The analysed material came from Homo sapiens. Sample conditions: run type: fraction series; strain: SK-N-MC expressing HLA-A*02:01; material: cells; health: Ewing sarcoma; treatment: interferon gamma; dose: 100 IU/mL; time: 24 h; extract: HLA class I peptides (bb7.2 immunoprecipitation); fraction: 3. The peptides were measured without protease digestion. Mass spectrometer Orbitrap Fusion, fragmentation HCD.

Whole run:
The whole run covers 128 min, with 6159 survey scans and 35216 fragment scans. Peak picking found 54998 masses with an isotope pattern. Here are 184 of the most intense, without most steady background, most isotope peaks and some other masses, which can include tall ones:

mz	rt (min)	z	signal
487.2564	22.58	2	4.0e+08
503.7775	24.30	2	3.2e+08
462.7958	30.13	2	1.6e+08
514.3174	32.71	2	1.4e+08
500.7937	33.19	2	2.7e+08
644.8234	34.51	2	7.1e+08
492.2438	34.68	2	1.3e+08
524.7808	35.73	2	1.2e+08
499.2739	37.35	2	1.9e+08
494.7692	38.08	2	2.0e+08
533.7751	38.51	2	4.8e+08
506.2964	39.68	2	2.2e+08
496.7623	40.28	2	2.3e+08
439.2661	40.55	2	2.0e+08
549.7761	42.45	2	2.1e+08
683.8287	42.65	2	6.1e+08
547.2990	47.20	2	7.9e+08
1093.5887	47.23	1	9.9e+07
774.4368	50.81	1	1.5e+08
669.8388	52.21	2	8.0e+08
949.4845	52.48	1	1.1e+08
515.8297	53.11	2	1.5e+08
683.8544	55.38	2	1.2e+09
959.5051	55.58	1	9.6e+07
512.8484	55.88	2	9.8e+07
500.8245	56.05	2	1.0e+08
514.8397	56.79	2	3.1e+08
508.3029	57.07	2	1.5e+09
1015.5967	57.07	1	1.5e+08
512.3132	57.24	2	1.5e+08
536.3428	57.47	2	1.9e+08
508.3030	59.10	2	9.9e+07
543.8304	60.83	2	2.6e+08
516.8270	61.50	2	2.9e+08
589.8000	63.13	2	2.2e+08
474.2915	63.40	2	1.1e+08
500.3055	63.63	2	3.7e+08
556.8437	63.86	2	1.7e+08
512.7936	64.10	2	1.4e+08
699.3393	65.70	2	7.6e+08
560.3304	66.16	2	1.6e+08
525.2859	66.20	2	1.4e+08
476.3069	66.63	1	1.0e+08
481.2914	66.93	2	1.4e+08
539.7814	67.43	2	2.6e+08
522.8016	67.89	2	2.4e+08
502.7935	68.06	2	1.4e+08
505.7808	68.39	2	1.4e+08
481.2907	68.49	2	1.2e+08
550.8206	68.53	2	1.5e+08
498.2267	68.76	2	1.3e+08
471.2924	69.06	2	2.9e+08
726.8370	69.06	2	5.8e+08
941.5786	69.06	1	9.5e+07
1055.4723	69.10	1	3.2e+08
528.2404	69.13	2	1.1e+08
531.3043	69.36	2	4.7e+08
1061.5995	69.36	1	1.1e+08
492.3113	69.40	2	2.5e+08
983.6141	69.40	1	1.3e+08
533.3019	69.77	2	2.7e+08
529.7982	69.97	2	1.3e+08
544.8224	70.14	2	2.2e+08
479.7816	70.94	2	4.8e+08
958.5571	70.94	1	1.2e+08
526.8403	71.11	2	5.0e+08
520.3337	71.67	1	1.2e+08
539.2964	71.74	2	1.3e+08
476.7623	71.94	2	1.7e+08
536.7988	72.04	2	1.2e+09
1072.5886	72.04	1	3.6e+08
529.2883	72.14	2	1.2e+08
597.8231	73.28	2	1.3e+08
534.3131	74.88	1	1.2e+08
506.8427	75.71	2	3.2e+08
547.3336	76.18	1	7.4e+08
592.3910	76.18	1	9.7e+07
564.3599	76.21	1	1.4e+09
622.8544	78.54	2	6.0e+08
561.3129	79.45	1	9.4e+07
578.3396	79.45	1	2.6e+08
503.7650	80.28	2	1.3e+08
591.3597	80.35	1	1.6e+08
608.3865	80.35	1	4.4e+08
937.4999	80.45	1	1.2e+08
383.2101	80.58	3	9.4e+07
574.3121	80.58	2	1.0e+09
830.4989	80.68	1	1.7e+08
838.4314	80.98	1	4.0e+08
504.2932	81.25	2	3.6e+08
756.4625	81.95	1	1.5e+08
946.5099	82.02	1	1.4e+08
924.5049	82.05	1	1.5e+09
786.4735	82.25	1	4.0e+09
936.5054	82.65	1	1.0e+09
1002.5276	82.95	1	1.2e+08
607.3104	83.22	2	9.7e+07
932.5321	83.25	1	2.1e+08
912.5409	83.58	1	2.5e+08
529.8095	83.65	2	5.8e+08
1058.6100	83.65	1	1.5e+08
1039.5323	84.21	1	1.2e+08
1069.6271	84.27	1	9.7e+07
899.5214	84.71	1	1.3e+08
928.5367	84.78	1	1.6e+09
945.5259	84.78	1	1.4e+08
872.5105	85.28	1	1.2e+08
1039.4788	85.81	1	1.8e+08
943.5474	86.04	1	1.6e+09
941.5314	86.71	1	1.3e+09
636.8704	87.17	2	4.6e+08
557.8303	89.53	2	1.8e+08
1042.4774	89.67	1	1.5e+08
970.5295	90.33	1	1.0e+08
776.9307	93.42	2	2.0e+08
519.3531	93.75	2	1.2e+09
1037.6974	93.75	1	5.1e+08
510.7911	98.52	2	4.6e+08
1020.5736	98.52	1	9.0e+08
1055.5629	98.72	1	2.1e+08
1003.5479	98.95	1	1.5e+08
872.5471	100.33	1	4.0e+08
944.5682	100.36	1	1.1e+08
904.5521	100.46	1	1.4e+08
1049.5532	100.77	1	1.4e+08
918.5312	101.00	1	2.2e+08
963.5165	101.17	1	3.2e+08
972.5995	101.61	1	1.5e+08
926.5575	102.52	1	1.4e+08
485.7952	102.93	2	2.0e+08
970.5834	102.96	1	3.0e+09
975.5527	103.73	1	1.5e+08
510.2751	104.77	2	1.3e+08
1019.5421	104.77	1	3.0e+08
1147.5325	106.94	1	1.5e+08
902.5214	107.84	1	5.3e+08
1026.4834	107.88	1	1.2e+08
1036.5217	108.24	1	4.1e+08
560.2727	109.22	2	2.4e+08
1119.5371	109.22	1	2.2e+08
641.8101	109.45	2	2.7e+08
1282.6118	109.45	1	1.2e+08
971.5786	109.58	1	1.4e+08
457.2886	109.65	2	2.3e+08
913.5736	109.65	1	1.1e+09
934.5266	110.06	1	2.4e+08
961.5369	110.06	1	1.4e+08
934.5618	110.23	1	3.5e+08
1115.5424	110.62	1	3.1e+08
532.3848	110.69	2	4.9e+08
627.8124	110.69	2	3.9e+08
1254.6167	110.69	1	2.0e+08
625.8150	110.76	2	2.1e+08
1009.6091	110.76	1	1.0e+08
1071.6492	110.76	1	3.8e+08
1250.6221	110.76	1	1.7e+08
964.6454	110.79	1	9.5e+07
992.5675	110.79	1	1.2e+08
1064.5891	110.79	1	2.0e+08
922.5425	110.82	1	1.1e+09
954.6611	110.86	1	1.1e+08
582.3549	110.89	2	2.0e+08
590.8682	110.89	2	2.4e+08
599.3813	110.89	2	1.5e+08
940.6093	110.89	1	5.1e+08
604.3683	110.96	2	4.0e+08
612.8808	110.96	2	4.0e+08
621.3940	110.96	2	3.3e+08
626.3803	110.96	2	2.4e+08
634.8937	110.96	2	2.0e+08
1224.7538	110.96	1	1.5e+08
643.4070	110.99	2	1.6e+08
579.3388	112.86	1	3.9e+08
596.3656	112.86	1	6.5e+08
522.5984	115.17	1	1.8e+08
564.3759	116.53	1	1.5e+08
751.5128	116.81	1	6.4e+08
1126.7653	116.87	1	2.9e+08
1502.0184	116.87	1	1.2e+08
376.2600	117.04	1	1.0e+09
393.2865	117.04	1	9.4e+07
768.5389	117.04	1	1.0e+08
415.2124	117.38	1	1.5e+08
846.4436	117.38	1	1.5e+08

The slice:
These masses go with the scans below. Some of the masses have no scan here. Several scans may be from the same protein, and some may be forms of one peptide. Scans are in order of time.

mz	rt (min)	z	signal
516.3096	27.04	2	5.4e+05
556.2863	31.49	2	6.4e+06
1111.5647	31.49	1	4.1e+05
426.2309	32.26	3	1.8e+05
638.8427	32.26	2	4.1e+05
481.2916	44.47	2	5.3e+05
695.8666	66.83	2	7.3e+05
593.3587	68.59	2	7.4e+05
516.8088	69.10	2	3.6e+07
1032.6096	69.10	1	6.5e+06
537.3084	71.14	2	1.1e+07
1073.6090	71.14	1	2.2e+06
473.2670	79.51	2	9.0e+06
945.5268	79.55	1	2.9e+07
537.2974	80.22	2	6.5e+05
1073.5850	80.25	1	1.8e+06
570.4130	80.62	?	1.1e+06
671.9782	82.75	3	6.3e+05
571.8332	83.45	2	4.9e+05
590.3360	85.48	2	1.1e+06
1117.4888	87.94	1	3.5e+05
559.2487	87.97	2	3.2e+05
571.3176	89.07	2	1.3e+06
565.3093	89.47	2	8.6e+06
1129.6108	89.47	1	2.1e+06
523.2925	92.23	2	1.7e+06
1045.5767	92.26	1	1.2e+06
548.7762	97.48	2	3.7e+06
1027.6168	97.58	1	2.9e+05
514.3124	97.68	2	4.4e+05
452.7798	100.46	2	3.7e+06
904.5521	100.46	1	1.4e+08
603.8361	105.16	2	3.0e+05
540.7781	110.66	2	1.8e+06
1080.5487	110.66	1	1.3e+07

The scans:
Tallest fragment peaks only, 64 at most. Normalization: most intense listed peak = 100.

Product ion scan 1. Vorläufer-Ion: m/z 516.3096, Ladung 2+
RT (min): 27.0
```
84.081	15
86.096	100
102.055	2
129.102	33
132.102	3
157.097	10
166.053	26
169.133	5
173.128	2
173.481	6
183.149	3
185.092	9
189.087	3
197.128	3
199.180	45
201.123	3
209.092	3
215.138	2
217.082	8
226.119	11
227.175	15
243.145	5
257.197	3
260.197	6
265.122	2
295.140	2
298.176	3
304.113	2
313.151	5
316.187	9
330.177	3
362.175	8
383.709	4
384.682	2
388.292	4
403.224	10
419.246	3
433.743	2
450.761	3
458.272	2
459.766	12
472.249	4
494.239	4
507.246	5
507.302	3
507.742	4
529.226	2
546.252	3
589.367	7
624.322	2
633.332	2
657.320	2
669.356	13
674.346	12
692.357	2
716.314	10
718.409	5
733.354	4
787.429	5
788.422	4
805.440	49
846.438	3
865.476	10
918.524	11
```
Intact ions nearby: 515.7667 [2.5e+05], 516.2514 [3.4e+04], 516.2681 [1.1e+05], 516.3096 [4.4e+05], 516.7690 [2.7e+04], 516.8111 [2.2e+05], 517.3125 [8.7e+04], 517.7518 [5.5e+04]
Marked peaks: K-NH3 immonium = 84.081, L/I immonium = 86.096, E immonium = 102.055, y_1 = 132.102, int(LS-CO) = 173.128, int(SE-CO) = 189.087, a_2 = 199.180, int(LS) = 201.123, int(SE) = 217.082, b_2 = 227.175, int(NK) = 243.145, int(KK) = 257.197, y_2 = 260.197, int(SES) = 304.113, int(SNK) = 330.177, y_3 = 388.292, y_7++ = 403.224, b_8++ = 450.761, int(SNKK) = 458.272, y_8++ = 459.766, precursor-H2O++ = 507.302, y_5 = 589.367, y_6 = 718.409, y_7-H2O = 787.429, y_7-NH3 = 788.422, y_7 = 805.440, y_8 = 918.524
Candidate: LLSESNKKL, 98%
From: CDK5 regulatory subunit-associated protein 2 (CDK5RAP2, Q96SN8)

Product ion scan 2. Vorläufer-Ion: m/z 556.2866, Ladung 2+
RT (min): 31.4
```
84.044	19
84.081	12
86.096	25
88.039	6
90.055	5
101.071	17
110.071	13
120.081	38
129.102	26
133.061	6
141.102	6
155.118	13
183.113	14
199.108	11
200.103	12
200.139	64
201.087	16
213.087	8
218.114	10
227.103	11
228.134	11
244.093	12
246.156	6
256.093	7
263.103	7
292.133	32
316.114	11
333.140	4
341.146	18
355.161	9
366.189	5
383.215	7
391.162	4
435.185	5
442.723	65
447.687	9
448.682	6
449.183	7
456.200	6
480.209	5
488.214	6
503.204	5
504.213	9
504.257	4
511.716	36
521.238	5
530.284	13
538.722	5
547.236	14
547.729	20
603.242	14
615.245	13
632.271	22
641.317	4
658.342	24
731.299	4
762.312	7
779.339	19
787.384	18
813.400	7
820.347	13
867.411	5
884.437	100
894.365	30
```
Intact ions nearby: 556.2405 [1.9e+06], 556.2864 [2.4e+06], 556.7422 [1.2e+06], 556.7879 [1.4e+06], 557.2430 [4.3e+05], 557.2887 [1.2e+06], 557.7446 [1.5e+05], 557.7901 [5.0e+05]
Marked peaks: E-H2O immonium = 84.044, L/I immonium = 86.096, y_1 = 90.055, Q immonium = 101.071, H immonium = 110.071, F immonium = 120.081, int(PE-CO) = 199.108, a_2 = 200.139, int(PE) = 227.103, b_2 = 228.134, y_2 = 246.156, int(PEQ) = 355.161, y_3-NH3 = 366.189, y_3 = 383.215, y_7++ = 442.723, y_4 = 530.284, y_5-NH3 = 641.317, y_5 = 658.342, y_6 = 787.384, y_7-NH3 = 867.411, y_7 = 884.437
Candidate: NLPEQFHRA, 99%
From: NAD-dependent protein deacetylase sirtuin-1 (SIRT1, Q96EB6)

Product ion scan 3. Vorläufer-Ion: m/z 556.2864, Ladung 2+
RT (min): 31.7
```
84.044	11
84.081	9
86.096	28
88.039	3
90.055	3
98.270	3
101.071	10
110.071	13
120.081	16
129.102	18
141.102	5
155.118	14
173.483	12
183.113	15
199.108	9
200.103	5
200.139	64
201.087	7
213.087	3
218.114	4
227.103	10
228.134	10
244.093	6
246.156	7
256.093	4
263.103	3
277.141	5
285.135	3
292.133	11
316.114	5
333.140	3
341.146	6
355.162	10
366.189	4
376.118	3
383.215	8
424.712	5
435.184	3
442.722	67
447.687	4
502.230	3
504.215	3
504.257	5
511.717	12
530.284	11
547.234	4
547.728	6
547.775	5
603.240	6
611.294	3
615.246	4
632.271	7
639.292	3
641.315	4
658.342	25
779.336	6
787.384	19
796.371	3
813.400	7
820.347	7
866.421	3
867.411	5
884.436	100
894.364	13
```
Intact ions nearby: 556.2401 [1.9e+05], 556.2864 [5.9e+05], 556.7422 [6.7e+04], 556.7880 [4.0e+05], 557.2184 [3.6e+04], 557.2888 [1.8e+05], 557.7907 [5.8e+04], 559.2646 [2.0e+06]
Same precursor as scan 2 and at about the same time. Recurring here: that scan's y_1, y_2, y_3, y_4, y_5, y_6, y_7 and y_7++.
Marked peaks: E-H2O immonium = 84.044, L/I immonium = 86.096, y_1 = 90.055, Q immonium = 101.071, H immonium = 110.071, F immonium = 120.081, int(PE-CO) = 199.108, a_2 = 200.139, int(PE) = 227.103, b_2 = 228.134, y_2 = 246.156, int(FH) = 285.135, int(PEQ) = 355.162, y_3-NH3 = 366.189, y_3 = 383.215, y_7++ = 442.722, int(PEQF) = 502.230, y_4 = 530.284, precursor-NH3++ = 547.775, int(PEQFH) = 639.292, y_5-NH3 = 641.315, y_5 = 658.342, y_6 = 787.384, b_7 = 866.421, y_7-NH3 = 867.411, y_7 = 884.436
Candidate: NLPEQFHRA, 99%
From: NAD-dependent protein deacetylase sirtuin-1 (SIRT1, Q96EB6)

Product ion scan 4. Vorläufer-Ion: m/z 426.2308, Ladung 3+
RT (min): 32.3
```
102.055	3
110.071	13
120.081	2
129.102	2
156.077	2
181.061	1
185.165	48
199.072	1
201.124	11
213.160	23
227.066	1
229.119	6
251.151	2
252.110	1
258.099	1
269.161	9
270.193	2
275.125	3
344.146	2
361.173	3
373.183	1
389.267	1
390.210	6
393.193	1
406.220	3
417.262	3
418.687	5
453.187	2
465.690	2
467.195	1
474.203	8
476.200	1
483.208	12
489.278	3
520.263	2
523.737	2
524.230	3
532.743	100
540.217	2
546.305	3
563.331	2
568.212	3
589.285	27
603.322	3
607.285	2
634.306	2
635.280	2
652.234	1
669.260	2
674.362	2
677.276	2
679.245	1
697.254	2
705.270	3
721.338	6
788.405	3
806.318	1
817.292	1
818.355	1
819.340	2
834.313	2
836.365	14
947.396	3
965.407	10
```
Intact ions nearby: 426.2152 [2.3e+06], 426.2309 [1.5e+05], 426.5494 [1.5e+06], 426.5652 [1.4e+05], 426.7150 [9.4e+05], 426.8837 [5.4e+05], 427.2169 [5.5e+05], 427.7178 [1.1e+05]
Marked peaks: E immonium = 102.055, F immonium = 120.081, b_2 = 270.193, y_3-NH3 = 373.183, a_3 = 389.267, y_3 = 390.210, b_3 = 417.262, y_4 = 489.278, b_4 = 546.305, y_5 = 603.322, b_5 = 674.362, b_6 = 788.405
Candidate: RLFEQNVQRS, 90%
From: NEDD8-conjugating enzyme Ubc12 (UBE2M, P61081)

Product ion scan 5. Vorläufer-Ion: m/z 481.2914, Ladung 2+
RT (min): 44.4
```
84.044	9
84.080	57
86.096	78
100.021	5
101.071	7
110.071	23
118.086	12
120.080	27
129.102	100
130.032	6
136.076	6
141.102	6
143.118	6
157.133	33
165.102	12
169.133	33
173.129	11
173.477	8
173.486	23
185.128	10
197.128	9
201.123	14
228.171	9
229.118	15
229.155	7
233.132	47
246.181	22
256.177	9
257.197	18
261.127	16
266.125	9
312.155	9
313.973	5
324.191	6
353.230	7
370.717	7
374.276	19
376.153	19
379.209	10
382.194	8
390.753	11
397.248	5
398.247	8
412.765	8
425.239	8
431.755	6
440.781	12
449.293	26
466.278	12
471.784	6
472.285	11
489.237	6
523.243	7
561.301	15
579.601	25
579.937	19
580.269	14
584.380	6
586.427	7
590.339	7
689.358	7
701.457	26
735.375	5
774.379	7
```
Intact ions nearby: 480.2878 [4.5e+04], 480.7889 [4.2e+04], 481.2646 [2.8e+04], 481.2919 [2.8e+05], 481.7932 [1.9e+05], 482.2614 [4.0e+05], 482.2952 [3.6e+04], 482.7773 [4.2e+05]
Marked peaks: K-NH3 immonium = 84.080, L/I immonium = 86.096, y_1 = 118.086, b_2-CH4SO = 197.128, y_2-H2O = 228.171, y_2-NH3 = 229.155, a_2 = 233.132, y_2 = 246.181, b_2 = 261.127, b_3-CH4SO = 312.155, y_3 = 374.276, b_3 = 376.153, b_4-CH4SO = 425.239, precursor-CH4SO++ = 449.293, precursor-H2O++ = 472.285, b_4 = 489.237, y_5 = 586.427, y_6 = 701.457
Candidate: M[+15.9949]LDLVKKV, 99%
From: Glucocorticoid modulatory element-binding protein 2 (GMEB2, Q9UKD1)

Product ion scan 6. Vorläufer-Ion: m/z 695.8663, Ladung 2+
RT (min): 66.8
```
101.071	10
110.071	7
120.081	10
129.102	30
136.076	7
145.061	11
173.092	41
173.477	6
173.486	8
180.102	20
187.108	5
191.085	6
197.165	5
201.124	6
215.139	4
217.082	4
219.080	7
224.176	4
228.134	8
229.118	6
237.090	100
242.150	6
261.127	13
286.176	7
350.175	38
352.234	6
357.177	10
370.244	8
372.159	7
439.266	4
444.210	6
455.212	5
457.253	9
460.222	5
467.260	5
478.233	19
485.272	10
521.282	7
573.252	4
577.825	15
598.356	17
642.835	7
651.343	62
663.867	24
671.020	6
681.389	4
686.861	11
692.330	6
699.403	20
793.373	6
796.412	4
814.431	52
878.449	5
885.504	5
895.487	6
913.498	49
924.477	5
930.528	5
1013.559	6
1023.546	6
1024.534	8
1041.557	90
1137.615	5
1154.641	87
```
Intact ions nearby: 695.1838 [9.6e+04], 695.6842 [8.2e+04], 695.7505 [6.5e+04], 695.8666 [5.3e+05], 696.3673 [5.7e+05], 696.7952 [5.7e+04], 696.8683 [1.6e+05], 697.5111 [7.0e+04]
Marked peaks: Q immonium = 101.071, y_2-CH4SO = 173.092, int(DL-CO) = 201.124, int(LT) = 215.139, int(TD) = 217.082, y_2-H2O = 219.080, b_2-H2O = 224.176, int(VQ) = 228.134, int(DL) = 229.118, y_2 = 237.090, int(LQ) = 242.150, int(IM[+15.9949]) = 261.127, y_3-CH4SO = 286.176, y_3 = 350.175, b_3-H2O = 352.234, int(LQD) = 357.177, b_3 = 370.244, int(TDVQ) = 444.210, b_8++ = 457.253, y_4-H2O = 460.222, b_4-H2O = 467.260, y_4 = 478.233, b_4 = 485.272, b_9++ = 521.282, b_10++ = 577.825, b_5 = 598.356, b_11-NH3++ = 642.835, b_11++ = 651.343, precursor-CH4SO++ = 663.867, b_6-H2O = 681.389, precursor-H2O++ = 686.861, y_6 = 692.330, b_6 = 699.403, y_7 = 793.373, b_7-H2O = 796.412, b_7 = 814.431, a_8 = 885.504, b_8-H2O = 895.487, b_8 = 913.498, a_9 = 1013.559, b_9-H2O = 1023.546, b_9-NH3 = 1024.534, b_9 = 1041.557, b_10-NH3 = 1137.615, b_10 = 1154.641
Candidate: KLQDLTDVQIM[+15.9949]A, 99%
From: SLAIN motif-containing protein 1 (SLAIN1, Q8ND83)

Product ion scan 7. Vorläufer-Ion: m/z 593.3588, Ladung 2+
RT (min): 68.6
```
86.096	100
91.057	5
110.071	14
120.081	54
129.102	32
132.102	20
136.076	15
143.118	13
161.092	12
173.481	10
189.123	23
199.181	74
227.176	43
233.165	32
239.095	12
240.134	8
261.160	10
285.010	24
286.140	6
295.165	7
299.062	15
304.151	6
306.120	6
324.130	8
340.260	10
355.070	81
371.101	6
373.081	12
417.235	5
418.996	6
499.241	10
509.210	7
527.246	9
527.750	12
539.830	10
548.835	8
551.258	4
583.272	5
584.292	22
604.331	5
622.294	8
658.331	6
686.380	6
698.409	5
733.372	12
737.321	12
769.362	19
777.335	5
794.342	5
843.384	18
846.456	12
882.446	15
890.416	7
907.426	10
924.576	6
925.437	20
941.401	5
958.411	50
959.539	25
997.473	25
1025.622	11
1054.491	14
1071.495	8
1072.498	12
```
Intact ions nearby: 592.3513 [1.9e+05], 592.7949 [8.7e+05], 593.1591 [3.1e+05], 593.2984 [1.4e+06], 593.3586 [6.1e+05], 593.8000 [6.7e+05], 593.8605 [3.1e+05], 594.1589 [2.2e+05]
Marked peaks: L/I immonium = 86.096, y_2 = 161.092, a_2 = 199.181, b_2 = 227.176, b_3 = 340.260, b_10-H2O++ = 539.830, b_10++ = 548.835, y_6 = 604.331, y_7 = 733.372, y_8 = 846.456, b_8 = 924.576, y_9 = 959.539, b_9 = 1025.622
Candidate: ILLLEKDVTAA, 99%
From: CDK5 regulatory subunit-associated protein 2 (CDK5RAP2, Q96SN8)
Likely also present: FLGEHGQLDGL (2+, m/z 593.30): y_1 = 132.102, y_2 = 189.123, b_2 = 261.160, y_3 = 304.151, y_4 = 417.235, b_7 = 769.362, b_8 = 882.446, y_9 = 925.437, b_9 = 997.473, b_10 = 1054.491

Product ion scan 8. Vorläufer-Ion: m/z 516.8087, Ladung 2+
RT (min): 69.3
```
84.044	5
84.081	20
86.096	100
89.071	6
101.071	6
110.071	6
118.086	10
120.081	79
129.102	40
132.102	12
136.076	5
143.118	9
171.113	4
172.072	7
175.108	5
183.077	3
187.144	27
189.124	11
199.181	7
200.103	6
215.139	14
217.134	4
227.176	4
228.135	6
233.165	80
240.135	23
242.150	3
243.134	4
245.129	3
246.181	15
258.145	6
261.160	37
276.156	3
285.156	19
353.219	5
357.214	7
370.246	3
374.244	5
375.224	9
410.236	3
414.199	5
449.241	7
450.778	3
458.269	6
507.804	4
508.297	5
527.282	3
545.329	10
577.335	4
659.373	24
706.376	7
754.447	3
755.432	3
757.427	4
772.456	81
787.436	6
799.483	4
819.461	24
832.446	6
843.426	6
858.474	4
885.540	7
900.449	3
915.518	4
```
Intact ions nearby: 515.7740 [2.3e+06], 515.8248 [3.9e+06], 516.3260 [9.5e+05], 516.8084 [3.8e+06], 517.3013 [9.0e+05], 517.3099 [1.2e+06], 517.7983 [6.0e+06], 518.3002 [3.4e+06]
Marked peaks: E-H2O immonium = 84.044, K-NH3 immonium = 84.081, L/I immonium = 86.096, y_1 = 118.086, F immonium = 120.081, int(GI-CO) = 143.118, int(GI) = 171.113, int(NG) = 172.072, int(II-CO) = 199.181, int(IE-CO) = 215.139, int(II) = 227.176, int(IN) = 228.135, a_2 = 233.165, int(EK-H2O) = 240.135, int(IE) = 243.134, y_2 = 246.181, int(EK) = 258.145, b_2 = 261.160, int(ING) = 285.156, y_3-H2O = 357.214, b_3 = 374.244, y_3 = 375.224, int(NGIE) = 414.199, b_8++ = 458.269, precursor-H2O++ = 507.804, precursor-NH3++ = 508.297, y_5 = 545.329, y_6 = 659.373, y_7-H2O = 754.447, y_7-NH3 = 755.432, y_7 = 772.456, b_7 = 787.436, y_8 = 885.540
Candidate: FIINGIEKV, 99%
From: DNA-directed RNA polymerase I subunit RPA2 (POLR1B, Q9H9Y6)

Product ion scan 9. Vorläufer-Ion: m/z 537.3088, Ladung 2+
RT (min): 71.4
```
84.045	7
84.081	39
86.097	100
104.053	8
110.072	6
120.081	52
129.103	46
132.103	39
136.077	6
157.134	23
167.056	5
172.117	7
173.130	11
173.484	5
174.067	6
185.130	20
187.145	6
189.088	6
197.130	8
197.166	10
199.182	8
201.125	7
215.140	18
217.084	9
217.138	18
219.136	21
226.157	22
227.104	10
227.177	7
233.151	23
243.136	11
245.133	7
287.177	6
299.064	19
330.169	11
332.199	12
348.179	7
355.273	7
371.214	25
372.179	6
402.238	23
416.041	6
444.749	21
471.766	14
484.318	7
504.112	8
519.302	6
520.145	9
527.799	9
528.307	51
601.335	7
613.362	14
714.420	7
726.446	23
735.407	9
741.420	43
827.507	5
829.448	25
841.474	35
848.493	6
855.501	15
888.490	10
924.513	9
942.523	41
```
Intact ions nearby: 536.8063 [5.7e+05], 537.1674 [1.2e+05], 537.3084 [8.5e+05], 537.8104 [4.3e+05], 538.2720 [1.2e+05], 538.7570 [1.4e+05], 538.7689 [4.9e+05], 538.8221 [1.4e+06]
Marked peaks: E-H2O immonium = 84.045, K-NH3 immonium = 84.081, L/I immonium = 86.097, y_1 = 132.103, y_2-H2O = 215.140, y_2 = 233.151, y_3-H2O = 330.169, y_3 = 348.179, b_3 = 355.273, int(LEE) = 372.179, b_8++ = 471.766, b_4 = 484.318, precursor-H2O++ = 528.307, b_5 = 613.362, b_6 = 726.446, b_7 = 841.474, b_8-H2O = 924.513, b_8 = 942.523
Candidate: KILEEIDTL, 99%
From: BAG family molecular chaperone regulator 1 (BAG1, Q99933)

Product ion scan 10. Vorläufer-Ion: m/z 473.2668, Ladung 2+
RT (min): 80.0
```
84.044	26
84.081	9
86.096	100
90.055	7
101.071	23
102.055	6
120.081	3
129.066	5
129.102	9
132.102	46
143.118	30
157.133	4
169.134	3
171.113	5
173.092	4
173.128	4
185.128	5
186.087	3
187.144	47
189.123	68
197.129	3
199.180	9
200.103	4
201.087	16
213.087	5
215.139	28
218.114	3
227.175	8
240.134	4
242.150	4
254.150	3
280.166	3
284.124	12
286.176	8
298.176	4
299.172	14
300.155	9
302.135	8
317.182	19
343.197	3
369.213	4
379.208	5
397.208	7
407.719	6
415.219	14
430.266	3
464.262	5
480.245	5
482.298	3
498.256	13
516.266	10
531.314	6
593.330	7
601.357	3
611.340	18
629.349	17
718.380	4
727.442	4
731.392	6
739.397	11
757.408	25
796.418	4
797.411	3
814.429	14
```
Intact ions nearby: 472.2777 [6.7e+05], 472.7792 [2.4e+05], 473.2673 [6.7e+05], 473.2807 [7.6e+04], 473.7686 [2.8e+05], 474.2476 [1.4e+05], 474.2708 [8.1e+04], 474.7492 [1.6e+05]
Marked peaks: E-H2O immonium = 84.044, L/I immonium = 86.096, Q immonium = 101.071, E immonium = 102.055, y_1 = 132.102, int(LA-CO) = 157.133, y_2-H2O = 171.113, int(AE-CO) = 173.092, int(LA) = 185.128, int(QG) = 186.087, a_2 = 187.144, y_2 = 189.123, b_2-H2O = 197.129, int(AE) = 201.087, b_2 = 215.139, int(IQ) = 242.150, int(AET-H2O) = 284.124, b_3 = 286.176, y_3-H2O = 299.172, y_3-NH3 = 300.155, int(AET) = 302.135, y_3 = 317.182, int(TIQ) = 343.197, b_4-H2O = 397.208, b_4 = 415.219, y_4 = 430.266, precursor-H2O++ = 464.262, b_5-H2O = 498.256, b_5 = 516.266, y_5 = 531.314, a_6 = 601.357, b_6-H2O = 611.340, b_6 = 629.349, y_7 = 731.392, b_7-H2O = 739.397, b_7 = 757.408, b_8-H2O = 796.418, b_8-NH3 = 797.411, b_8 = 814.429
Candidate: TLAETIQGL, 99%
From: Importin-4 (IPO4, Q8TEX9)

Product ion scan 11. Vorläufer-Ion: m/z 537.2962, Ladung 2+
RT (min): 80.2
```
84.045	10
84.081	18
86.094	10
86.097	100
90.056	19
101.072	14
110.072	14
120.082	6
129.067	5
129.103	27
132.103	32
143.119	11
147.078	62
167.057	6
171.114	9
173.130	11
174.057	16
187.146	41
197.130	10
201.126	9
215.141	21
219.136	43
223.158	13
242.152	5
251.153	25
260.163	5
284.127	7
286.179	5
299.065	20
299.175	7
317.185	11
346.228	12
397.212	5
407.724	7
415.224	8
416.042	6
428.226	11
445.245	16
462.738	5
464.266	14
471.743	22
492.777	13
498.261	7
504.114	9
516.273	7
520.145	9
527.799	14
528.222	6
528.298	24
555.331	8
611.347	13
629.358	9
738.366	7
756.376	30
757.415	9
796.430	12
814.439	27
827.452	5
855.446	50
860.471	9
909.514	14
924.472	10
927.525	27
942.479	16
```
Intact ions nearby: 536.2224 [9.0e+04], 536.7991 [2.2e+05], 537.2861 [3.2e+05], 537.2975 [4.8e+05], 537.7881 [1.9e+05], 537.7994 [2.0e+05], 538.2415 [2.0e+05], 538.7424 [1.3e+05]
Against scan 10, the neutral mass is about 128.06 Da heavier. Recurring here: scan 10's b_2, b_3, b_4, b_5, b_6, b_7 and b_8. Moved by the same mass: that scan's y_1 to 260.163 (y_3 here), y_2 to 317.185 (y_4 here), y_3 to 445.245 (y_5 here).
Marked peaks: E-H2O immonium = 84.045, L/I immonium = 86.097, y_1 = 90.056, Q immonium = 101.072, y_2-H2O = 129.067, int(GL-CO) = 143.119, y_2 = 147.078, int(GL) = 171.114, a_2 = 187.146, b_2-H2O = 197.130, b_2 = 215.141, y_3-H2O = 242.152, y_3 = 260.163, b_3 = 286.179, y_4-H2O = 299.175, y_4 = 317.185, b_4-H2O = 397.212, b_4 = 415.224, y_5 = 445.245, b_5-H2O = 498.261, b_5 = 516.273, precursor-H2O++ = 528.298, b_6-H2O = 611.347, b_6 = 629.358, b_7 = 757.415, b_8-H2O = 796.430, b_8 = 814.439, b_9-H2O = 909.514, b_9 = 927.525
Candidate: TLAETIQGLGA, 99%
From: Importin-4 (IPO4, Q8TEX9)

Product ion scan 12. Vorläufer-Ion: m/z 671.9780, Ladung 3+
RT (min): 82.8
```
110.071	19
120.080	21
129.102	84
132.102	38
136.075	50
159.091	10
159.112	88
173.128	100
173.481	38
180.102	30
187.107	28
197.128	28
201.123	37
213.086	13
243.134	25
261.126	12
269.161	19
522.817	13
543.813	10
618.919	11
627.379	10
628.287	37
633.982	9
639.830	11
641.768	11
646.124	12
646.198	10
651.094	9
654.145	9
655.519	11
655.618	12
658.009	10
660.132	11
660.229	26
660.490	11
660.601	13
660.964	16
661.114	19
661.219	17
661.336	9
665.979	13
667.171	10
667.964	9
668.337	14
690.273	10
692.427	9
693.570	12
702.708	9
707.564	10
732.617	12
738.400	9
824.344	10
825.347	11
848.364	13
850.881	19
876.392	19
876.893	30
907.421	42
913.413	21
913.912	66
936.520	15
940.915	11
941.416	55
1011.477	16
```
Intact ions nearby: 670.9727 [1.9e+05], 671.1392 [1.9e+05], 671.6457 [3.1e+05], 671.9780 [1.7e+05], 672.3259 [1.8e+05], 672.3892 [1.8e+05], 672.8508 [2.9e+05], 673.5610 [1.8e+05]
Marked peaks: none made
Candidate: unknown

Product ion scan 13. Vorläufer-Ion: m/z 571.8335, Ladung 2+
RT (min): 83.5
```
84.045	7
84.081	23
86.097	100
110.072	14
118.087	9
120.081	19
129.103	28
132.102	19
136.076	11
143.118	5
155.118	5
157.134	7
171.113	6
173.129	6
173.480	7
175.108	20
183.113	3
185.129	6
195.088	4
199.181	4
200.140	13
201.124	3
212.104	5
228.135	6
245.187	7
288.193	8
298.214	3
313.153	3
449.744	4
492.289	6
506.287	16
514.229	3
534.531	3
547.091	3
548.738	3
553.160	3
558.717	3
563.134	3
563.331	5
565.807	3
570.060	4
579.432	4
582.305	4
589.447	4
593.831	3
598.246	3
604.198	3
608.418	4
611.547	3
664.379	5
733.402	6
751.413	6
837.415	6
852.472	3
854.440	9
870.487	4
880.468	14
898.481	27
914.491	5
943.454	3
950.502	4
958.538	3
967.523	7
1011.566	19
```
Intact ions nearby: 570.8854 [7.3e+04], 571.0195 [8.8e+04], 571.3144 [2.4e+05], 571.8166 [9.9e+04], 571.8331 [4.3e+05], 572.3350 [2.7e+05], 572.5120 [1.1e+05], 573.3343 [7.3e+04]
Marked peaks: L/I immonium = 86.097, H immonium = 110.072, F immonium = 120.081, y_1 = 132.102, a_2 = 157.134, b_2 = 185.129, int(HG) = 195.088, y_2 = 245.187, b_3 = 298.214, b_9++ = 449.744, b_10++ = 506.287, b_6 = 563.331, b_7 = 664.379, b_8-H2O = 733.402, b_8 = 751.413, a_9 = 870.487, b_9-H2O = 880.468, b_9 = 898.481, y_9 = 958.538, b_10 = 1011.566
Candidate: ALLAHGTSFLL, 99%
From: DNA-directed RNA polymerase I subunit RPA2 (POLR1B, Q9H9Y6)

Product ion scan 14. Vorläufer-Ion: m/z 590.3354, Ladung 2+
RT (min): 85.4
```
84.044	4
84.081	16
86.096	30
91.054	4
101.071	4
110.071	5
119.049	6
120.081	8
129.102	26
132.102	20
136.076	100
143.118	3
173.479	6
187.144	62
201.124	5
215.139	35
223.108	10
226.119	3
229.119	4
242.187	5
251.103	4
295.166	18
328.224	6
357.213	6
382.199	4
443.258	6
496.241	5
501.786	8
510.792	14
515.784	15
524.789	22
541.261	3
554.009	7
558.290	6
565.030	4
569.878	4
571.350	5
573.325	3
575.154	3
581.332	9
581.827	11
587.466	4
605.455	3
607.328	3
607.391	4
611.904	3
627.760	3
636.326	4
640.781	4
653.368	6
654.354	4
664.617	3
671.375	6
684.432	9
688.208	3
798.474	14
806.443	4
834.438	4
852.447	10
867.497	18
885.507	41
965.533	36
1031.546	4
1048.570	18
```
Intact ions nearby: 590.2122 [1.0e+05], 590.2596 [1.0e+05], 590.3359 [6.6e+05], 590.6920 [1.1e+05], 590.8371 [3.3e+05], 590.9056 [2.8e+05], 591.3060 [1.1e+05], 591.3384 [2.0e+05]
Marked peaks: K-NH3 immonium = 84.081, L/I immonium = 86.096, y_1 = 132.102, Y immonium = 136.076, a_2 = 187.144, int(DL-CO) = 201.124, b_2 = 215.139, int(SY-CO) = 223.108, int(DL) = 229.119, int(LK) = 242.187, int(SY) = 251.103, y_2 = 295.166, b_3 = 328.224, int(LKD) = 357.213, y_3 = 382.199, b_8++ = 443.258, y_4 = 496.241, b_9-H2O++ = 515.784, b_9++ = 524.789, b_5 = 571.350, precursor-H2O++ = 581.332, precursor-NH3++ = 581.827, b_6 = 684.432, b_7 = 798.474, y_7-H2O = 834.438, y_7 = 852.447, b_8-H2O = 867.497, b_8 = 885.507, y_8 = 965.533, b_9-NH3 = 1031.546, b_9 = 1048.570
Candidate: TLLKDLNSYL, 99%
From: Eukaryotic translation elongation factor 1 epsilon-1 (EEF1E1, O43324)

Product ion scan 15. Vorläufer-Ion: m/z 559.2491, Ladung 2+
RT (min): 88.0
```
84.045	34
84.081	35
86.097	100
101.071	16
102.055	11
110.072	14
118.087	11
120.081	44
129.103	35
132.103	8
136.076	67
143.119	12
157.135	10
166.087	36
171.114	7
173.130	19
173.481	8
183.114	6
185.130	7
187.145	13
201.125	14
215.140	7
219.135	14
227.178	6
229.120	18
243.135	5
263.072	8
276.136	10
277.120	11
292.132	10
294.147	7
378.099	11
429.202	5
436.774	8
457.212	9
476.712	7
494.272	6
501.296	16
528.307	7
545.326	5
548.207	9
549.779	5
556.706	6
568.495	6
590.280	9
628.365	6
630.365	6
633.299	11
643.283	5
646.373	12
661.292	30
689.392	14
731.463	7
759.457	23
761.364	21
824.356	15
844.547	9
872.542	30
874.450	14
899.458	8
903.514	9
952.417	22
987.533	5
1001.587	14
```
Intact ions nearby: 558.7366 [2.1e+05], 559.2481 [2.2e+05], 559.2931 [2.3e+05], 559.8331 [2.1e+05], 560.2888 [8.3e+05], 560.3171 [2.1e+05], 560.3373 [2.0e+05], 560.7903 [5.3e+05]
Marked peaks: Q-NH3 immonium = 84.045, L/I immonium = 86.097, Q immonium = 101.071, F immonium = 120.081, Y immonium = 136.076, a_2 = 143.119, y_1 = 166.087, b_2 = 171.114, y_2-H2O = 276.136, y_2-NH3 = 277.120, y_2 = 294.147, int(M[+15.9949]DD) = 378.099, y_3 = 457.212, b_5 = 548.207, a_6 = 633.299, b_6-H2O = 643.283, b_6 = 661.292, b_7 = 824.356, b_8 = 952.417
Candidate: GLM[+15.9949]DDIYQF, 99%
From: NADH dehydrogenase [ubiquinone] iron-sulfur protein 2, mitochondrial (NDUFS2, O75306)
Likely also present: RIFQTLLEV (2+, m/z 559.83): y_1 = 118.087, b_4 = 545.326, b_5 = 646.373, b_6 = 759.457, b_7 = 872.542, b_8 = 1001.587

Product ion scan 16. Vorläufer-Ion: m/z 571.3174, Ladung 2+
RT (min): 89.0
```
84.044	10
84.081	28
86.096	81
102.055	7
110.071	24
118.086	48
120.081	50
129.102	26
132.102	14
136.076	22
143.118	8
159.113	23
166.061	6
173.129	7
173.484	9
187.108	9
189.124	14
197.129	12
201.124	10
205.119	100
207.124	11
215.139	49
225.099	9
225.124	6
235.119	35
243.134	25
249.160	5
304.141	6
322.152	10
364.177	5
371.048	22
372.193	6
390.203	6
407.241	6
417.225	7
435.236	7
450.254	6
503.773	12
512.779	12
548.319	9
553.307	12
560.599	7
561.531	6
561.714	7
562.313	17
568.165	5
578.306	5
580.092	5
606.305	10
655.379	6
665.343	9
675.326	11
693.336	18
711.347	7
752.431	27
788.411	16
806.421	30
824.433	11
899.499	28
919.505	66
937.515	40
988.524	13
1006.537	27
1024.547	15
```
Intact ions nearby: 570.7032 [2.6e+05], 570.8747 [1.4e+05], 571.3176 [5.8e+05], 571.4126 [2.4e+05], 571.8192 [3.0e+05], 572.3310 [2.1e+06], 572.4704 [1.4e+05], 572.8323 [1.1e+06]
Marked peaks: E-H2O immonium = 84.044, L/I immonium = 86.096, a_1 = 102.055, H immonium = 110.071, y_1 = 118.086, F immonium = 120.081, int(SL-CO) = 173.129, y_2-H2O = 187.108, int(SL) = 201.124, y_2 = 205.119, int(PH-CO) = 207.124, a_2 = 215.139, int(HS) = 225.099, b_2-H2O = 225.124, int(PH) = 235.119, b_2 = 243.134, int(PHS-H2O) = 304.141, int(PHS) = 322.152, b_3-H2O = 372.193, b_3 = 390.203, int(PHSL) = 435.236, y_8++ = 450.254, b_9-H2O++ = 503.773, b_9++ = 512.779, int(PHSLL) = 548.319, precursor-H2O++ = 562.313, b_5-H2O = 606.305, y_6 = 655.379, b_6-H2O = 693.336, b_6 = 711.347, y_7 = 752.431, b_7-H2O = 806.421, b_7 = 824.433, y_8 = 899.499, b_8-H2O = 919.505, b_8 = 937.515, b_9-H2O = 1006.537, b_9 = 1024.547
Candidate: ELFPHSLLSV, 99%
From: DNA-directed RNA polymerase I subunit RPA2 (POLR1B, Q9H9Y6)

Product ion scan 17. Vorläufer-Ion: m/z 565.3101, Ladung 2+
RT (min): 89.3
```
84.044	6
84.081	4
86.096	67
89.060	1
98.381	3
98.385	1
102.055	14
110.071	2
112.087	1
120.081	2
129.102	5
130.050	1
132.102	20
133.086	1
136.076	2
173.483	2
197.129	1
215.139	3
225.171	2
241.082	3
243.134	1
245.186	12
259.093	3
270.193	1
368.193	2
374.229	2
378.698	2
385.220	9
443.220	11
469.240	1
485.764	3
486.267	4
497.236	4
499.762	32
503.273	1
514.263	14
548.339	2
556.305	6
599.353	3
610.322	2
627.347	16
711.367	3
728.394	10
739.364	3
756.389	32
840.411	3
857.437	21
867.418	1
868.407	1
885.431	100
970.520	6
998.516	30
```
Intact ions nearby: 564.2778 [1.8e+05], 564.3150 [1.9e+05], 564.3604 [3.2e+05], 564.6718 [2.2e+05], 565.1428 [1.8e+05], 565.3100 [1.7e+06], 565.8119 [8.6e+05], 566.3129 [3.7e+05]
Marked peaks: E-H2O immonium = 84.044, L/I immonium = 86.096, E immonium = 102.055, R-NH3 immonium = 112.087, y_1 = 132.102, int(EL-CO) = 215.139, int(EE-H2O) = 241.082, int(EL) = 243.134, y_2 = 245.186, int(EE) = 259.093, b_2 = 270.193, b_3-NH3 = 368.193, y_3 = 374.229, b_6++ = 378.698, b_3 = 385.220, b_7++ = 443.220, a_4 = 486.267, b_4-NH3 = 497.236, b_8++ = 499.762, y_4 = 503.273, b_4 = 514.263, precursor-H2O++ = 556.305, a_5 = 599.353, b_5-NH3 = 610.322, b_5 = 627.347, a_6 = 728.394, b_6-NH3 = 739.364, b_6 = 756.389, a_7 = 857.437, b_7-H2O = 867.418, b_7-NH3 = 868.407, b_7 = 885.431, a_8 = 970.520, b_8 = 998.516
Candidate: RLDELEELL, 99%
From: NADH dehydrogenase [ubiquinone] iron-sulfur protein 2, mitochondrial (NDUFS2, O75306)

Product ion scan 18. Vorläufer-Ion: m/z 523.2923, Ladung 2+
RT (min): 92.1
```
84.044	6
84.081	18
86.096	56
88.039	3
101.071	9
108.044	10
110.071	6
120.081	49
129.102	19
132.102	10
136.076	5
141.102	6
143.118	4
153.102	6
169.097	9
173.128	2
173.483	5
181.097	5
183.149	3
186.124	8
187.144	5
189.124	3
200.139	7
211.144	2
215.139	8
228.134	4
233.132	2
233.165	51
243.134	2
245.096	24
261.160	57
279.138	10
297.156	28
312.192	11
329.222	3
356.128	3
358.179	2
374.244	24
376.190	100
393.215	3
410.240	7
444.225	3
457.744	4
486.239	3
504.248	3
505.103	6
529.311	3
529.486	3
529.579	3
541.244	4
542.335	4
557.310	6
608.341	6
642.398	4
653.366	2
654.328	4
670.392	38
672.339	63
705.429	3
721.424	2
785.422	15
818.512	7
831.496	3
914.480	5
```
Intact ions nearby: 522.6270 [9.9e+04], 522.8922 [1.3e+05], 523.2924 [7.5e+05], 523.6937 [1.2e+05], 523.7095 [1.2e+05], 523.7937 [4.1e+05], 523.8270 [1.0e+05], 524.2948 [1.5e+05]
Marked peaks: Q-NH3 immonium = 84.044, L/I immonium = 86.096, Q immonium = 101.071, F immonium = 120.081, y_1 = 132.102, int(PA-CO) = 141.102, int(PA) = 169.097, int(LP-CO) = 183.149, int(LP) = 211.144, y_2-CH4SO = 215.139, a_2 = 233.165, int(PM[+15.9949]) = 245.096, b_2 = 261.160, y_2 = 279.138, int(PAQ) = 297.156, y_3-CH4SO = 312.192, y_3-H2O = 358.179, b_3 = 374.244, y_3 = 376.190, int(LPAQ) = 410.240, y_4-H2O = 486.239, y_4 = 504.248, int(PAQPM[+15.9949]) = 541.244, b_5 = 542.335, y_6-CH4SO = 608.341, a_6 = 642.398, b_6-NH3 = 653.366, b_6 = 670.392, y_6 = 672.339, y_7-CH4SO = 721.424, y_7 = 785.422, b_8 = 914.480
Candidate: FLLPAQPM[+15.9949]I, 99%
From: Kynurenine 3-monooxygenase (KMO, O15229)

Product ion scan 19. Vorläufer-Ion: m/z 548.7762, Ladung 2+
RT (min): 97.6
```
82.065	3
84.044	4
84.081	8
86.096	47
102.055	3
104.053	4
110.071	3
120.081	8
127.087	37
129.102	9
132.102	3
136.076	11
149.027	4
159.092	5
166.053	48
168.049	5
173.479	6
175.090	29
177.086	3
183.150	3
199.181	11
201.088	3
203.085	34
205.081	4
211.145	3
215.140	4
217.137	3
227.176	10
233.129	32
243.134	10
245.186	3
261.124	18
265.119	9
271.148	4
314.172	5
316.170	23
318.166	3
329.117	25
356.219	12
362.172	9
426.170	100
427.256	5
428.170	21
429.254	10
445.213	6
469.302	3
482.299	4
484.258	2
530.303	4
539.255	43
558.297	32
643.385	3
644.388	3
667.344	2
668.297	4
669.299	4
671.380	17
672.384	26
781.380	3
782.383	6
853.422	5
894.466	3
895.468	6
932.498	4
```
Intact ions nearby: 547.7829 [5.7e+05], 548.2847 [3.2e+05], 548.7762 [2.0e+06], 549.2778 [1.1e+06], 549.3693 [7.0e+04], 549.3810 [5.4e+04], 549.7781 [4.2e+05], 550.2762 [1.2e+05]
Marked peaks: E-H2O immonium = 84.044, L/I immonium = 86.096, E immonium = 102.055, M immonium = 104.053, Y immonium = 136.076, y_1 = 166.053, a_2 = 175.090, int(IP-CO) = 183.150, int(LL-CO) = 199.181, b_2 = 203.085, int(IP) = 211.145, int(LE-CO) = 215.140, int(LL) = 227.176, int(PY-CO) = 233.129, int(LE) = 243.134, int(PY) = 261.124, y_2-CH4SO = 265.119, b_3 = 316.170, y_2 = 329.117, int(LLE) = 356.219, y_3-CH4SO = 362.172, y_3 = 426.170, b_4 = 429.254, int(LLEI) = 469.302, a_5 = 530.303, y_4 = 539.255, b_5 = 558.297, a_6 = 643.385, y_5 = 668.297, b_6 = 671.380, y_6 = 781.380, y_7 = 894.466
Candidate: AMLLEIPYM[+15.9949], 99%
From: Eukaryotic translation initiation factor 3 subunit C-like protein (EIF3CL, B5ME19) (or a close relative)

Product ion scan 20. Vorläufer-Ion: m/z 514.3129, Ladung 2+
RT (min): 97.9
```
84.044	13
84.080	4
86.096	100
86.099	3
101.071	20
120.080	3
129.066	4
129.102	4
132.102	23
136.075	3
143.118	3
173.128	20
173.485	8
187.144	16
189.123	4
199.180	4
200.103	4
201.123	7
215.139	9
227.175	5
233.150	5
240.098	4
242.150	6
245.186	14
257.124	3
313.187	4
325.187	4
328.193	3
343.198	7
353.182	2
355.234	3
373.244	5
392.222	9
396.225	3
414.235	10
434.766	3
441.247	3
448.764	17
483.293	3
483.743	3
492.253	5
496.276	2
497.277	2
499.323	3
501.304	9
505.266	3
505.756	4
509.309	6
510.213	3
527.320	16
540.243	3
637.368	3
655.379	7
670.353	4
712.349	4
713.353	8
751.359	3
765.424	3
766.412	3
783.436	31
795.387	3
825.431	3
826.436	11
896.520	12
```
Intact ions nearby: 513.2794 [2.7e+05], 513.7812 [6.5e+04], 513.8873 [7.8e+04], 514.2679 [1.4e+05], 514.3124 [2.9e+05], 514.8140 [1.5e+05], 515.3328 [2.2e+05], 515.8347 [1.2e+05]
Marked peaks: Q-NH3 immonium = 84.044, L/I immonium = 86.096, Q immonium = 101.071, y_1 = 132.102, a_2 = 187.144, int(QA) = 200.103, b_2 = 215.139, y_2-H2O = 227.175, int(LQ) = 242.150, y_2 = 245.186, int(QQ) = 257.124, int(LQA) = 313.187, b_3-H2O = 325.187, b_3 = 343.198, y_3-H2O = 355.234, y_3 = 373.244, b_4-H2O = 396.225, b_4 = 414.235, int(QALQ) = 441.247, y_4-H2O = 483.293, a_5 = 499.323, y_4 = 501.304, b_5-H2O = 509.309, b_5 = 527.320, b_6-H2O = 637.368, b_6 = 655.379, b_7-H2O = 765.424, b_7-NH3 = 766.412, b_7 = 783.436, b_8 = 896.520
Candidate: TLQALQQLL, 99%
From: Mediator of RNA polymerase II transcription subunit 16 (MED16, Q9Y2X0)

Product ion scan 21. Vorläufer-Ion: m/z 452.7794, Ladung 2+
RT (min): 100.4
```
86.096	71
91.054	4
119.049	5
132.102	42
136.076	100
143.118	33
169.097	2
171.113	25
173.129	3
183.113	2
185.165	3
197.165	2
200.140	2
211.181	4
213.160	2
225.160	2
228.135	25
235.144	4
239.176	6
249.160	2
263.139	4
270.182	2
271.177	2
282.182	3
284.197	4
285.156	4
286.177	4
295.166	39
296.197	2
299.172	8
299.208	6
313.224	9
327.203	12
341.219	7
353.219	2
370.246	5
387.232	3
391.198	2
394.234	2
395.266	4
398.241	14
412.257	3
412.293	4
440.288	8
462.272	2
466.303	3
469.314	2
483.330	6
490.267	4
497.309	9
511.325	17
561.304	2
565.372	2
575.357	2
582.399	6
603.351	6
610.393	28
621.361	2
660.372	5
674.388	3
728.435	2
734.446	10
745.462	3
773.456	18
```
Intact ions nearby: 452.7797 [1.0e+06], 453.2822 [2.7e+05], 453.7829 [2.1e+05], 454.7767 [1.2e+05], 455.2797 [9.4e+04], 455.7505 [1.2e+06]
Marked peaks: L/I immonium = 86.096, y_1 = 132.102, Y immonium = 136.076, a_2 = 143.118, b_2 = 171.113, int(VI-CO) = 185.165, int(VI) = 213.160, int(IGG) = 228.135, int(VY-CO) = 235.144, int(VY) = 263.139, int(VIG) = 270.182, b_3 = 284.197, y_2 = 295.166, a_4 = 313.224, int(VIGG) = 327.203, b_4 = 341.219, a_5 = 370.246, y_3 = 394.234, b_5 = 398.241, a_6 = 483.330, b_6 = 511.325, a_7 = 582.399, b_7 = 610.393, y_6 = 621.361, y_7 = 734.446, a_8 = 745.462, b_8 = 773.456
Candidate: AVIGGLVYL, 99%
From: Dolichyl-diphosphooligosaccharide--protein glycosyltransferase subunit MAGT1 (MAGT1, Q9H0U3)

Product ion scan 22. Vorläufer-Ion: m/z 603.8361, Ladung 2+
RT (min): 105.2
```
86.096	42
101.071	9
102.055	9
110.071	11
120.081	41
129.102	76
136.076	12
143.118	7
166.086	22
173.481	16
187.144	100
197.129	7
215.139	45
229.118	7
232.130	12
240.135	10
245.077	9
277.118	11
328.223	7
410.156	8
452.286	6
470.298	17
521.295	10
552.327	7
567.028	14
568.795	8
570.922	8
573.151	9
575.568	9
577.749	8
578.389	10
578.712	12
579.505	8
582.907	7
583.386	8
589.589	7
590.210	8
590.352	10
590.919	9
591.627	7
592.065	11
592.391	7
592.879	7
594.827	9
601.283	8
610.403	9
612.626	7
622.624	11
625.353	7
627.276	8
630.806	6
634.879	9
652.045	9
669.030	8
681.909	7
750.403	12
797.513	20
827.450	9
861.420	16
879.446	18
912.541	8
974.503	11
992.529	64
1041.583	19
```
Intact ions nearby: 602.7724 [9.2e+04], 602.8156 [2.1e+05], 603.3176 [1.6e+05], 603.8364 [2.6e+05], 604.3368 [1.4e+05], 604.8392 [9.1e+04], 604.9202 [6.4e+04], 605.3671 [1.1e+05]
Marked peaks: L/I immonium = 86.096, E immonium = 102.055, F immonium = 120.081, y_1 = 166.086, a_2 = 187.144, b_2-H2O = 197.129, b_2 = 215.139, int(LD) = 229.118, int(DE) = 245.077, y_2-H2O = 277.118, b_3 = 328.223, y_3 = 410.156, int(LEKV) = 470.298, b_9++ = 521.295, precursor-H2O++ = 594.827, y_6 = 750.403, b_7 = 797.513, y_7 = 879.446, b_8 = 912.541, y_8 = 992.529, b_9 = 1041.583
Candidate: TLLEKVLDEF, 99%
From: Synaptobrevin homolog YKT6 (YKT6, O15498)

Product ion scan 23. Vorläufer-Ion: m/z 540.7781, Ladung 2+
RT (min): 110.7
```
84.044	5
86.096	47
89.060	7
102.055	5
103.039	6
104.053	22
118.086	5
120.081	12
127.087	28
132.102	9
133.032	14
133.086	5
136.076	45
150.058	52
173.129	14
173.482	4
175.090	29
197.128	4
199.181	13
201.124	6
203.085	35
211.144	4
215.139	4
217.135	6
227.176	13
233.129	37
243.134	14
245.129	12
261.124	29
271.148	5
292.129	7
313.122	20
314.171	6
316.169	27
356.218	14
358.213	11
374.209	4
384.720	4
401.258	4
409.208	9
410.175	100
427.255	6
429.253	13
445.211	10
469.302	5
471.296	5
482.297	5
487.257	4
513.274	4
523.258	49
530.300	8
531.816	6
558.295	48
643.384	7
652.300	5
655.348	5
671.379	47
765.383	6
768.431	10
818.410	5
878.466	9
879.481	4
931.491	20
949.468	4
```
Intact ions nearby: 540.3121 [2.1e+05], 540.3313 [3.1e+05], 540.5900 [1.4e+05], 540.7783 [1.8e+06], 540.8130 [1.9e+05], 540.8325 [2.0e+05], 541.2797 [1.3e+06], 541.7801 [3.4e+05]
Relative to scan 19, this peptide measures about 16.00 Da lighter. Shared peaks include that scan's b_2, b_3, b_4, b_5 and b_6. Moved by the same mass: scan 19's y_1 to 150.058, y_2 to 313.122, y_3 to 410.175, y_4 to 523.258, y_5 to 652.300.
Marked peaks: E-H2O immonium = 84.044, L/I immonium = 86.096, E immonium = 102.055, M immonium = 104.053, Y immonium = 136.076, y_1 = 150.058, a_2 = 175.090, int(LL-CO) = 199.181, b_2 = 203.085, int(IP) = 211.144, int(LE-CO) = 215.139, int(ML-CO) = 217.135, int(LL) = 227.176, int(PY-CO) = 233.129, int(LE) = 243.134, int(ML) = 245.129, int(PY) = 261.124, y_2 = 313.122, b_3 = 316.169, int(LLE) = 356.218, int(MLL) = 358.213, int(IPY) = 374.209, a_4 = 401.258, y_3 = 410.175, b_4 = 429.253, int(LLEI) = 469.302, int(MLLE) = 487.257, y_4 = 523.258, a_5 = 530.300, b_5 = 558.295, a_6 = 643.384, y_5 = 652.300, b_6 = 671.379, y_6 = 765.383, b_7 = 768.431, y_7 = 878.466, b_8 = 931.491
Candidate: AMLLEIPYM, 99%
From: Eukaryotic translation initiation factor 3 subunit C-like protein (EIF3CL, B5ME19) (or a close relative)

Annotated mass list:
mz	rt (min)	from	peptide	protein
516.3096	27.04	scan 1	LLSESNKKL	CDK5RAP2
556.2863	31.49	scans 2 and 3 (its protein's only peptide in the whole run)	NLPEQFHRA	SIRT1 (rests on one peptide)
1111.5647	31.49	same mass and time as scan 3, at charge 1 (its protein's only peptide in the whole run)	NLPEQFHRA	SIRT1 (rests on one peptide)
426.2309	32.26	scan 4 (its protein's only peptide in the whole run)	RLFEQNVQRS	UBE2M (rests on one peptide)
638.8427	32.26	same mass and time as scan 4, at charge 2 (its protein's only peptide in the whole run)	RLFEQNVQRS	UBE2M (rests on one peptide)
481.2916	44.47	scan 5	M[+15.9949]LDLVKKV	GMEB2
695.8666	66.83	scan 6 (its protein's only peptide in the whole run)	KLQDLTDVQIM[+15.9949]A	SLAIN1 (rests on one peptide)
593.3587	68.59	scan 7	ILLLEKDVTAA	CDK5RAP2
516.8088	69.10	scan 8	FIINGIEKV	POLR1B
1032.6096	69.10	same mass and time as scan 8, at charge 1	FIINGIEKV	POLR1B
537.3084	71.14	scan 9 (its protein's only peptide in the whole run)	KILEEIDTL	BAG1 (rests on one peptide)
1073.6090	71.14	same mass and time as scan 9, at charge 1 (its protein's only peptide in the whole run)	KILEEIDTL	BAG1 (rests on one peptide)
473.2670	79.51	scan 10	TLAETIQGL	IPO4
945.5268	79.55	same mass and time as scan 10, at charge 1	TLAETIQGL	IPO4
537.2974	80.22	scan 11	TLAETIQGLGA	IPO4
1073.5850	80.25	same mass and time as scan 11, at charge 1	TLAETIQGLGA	IPO4
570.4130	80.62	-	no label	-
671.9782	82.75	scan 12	no label	-
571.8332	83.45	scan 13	ALLAHGTSFLL	POLR1B
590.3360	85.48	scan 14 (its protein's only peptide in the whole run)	TLLKDLNSYL	EEF1E1 (rests on one peptide)
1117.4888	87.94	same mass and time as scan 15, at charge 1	GLM[+15.9949]DDIYQF	NDUFS2
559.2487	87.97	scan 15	GLM[+15.9949]DDIYQF	NDUFS2
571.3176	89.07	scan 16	ELFPHSLLSV	POLR1B
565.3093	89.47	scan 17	RLDELEELL	NDUFS2
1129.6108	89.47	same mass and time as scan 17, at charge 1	RLDELEELL	NDUFS2
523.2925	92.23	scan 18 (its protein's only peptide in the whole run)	FLLPAQPM[+15.9949]I	KMO (rests on one peptide)
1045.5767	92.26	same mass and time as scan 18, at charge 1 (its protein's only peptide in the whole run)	FLLPAQPM[+15.9949]I	KMO (rests on one peptide)
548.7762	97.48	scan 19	AMLLEIPYM[+15.9949]	EIF3CL (or a close relative)
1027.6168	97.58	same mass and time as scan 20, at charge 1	TLQALQQLL	MED16
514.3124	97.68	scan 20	TLQALQQLL	MED16
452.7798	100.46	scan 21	AVIGGLVYL	MAGT1
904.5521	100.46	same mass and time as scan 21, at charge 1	AVIGGLVYL	MAGT1
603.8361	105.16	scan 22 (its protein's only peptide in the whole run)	TLLEKVLDEF	YKT6 (rests on one peptide)
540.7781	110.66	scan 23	AMLLEIPYM	EIF3CL (or a close relative)
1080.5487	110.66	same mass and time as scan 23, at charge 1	AMLLEIPYM	EIF3CL (or a close relative)

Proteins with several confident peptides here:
- Scans 1 and 7: 2 peptides of CDK5 regulatory subunit-associated protein 2 (CDK5RAP2, Q96SN8). These scans cover residues 164-174 and 464-472 of its 1893 residues.
- Scans 8, 13 and 16: 3 peptides of DNA-directed RNA polymerase I subunit RPA2 (POLR1B, Q9H9Y6). These scans cover residues 170-178, 660-669 and 1044-1054 of its 1135 residues.
- Scans 10 and 11: 2 peptides of Importin-4 (IPO4, Q8TEX9). These scans cover residues 881-891 of its 1081 residues.
- Scans 15 and 17: 2 peptides of NADH dehydrogenase [ubiquinone] iron-sulfur protein 2, mitochondrial (NDUFS2, O75306). These scans cover residues 239-247 and 254-262 of its 463 residues.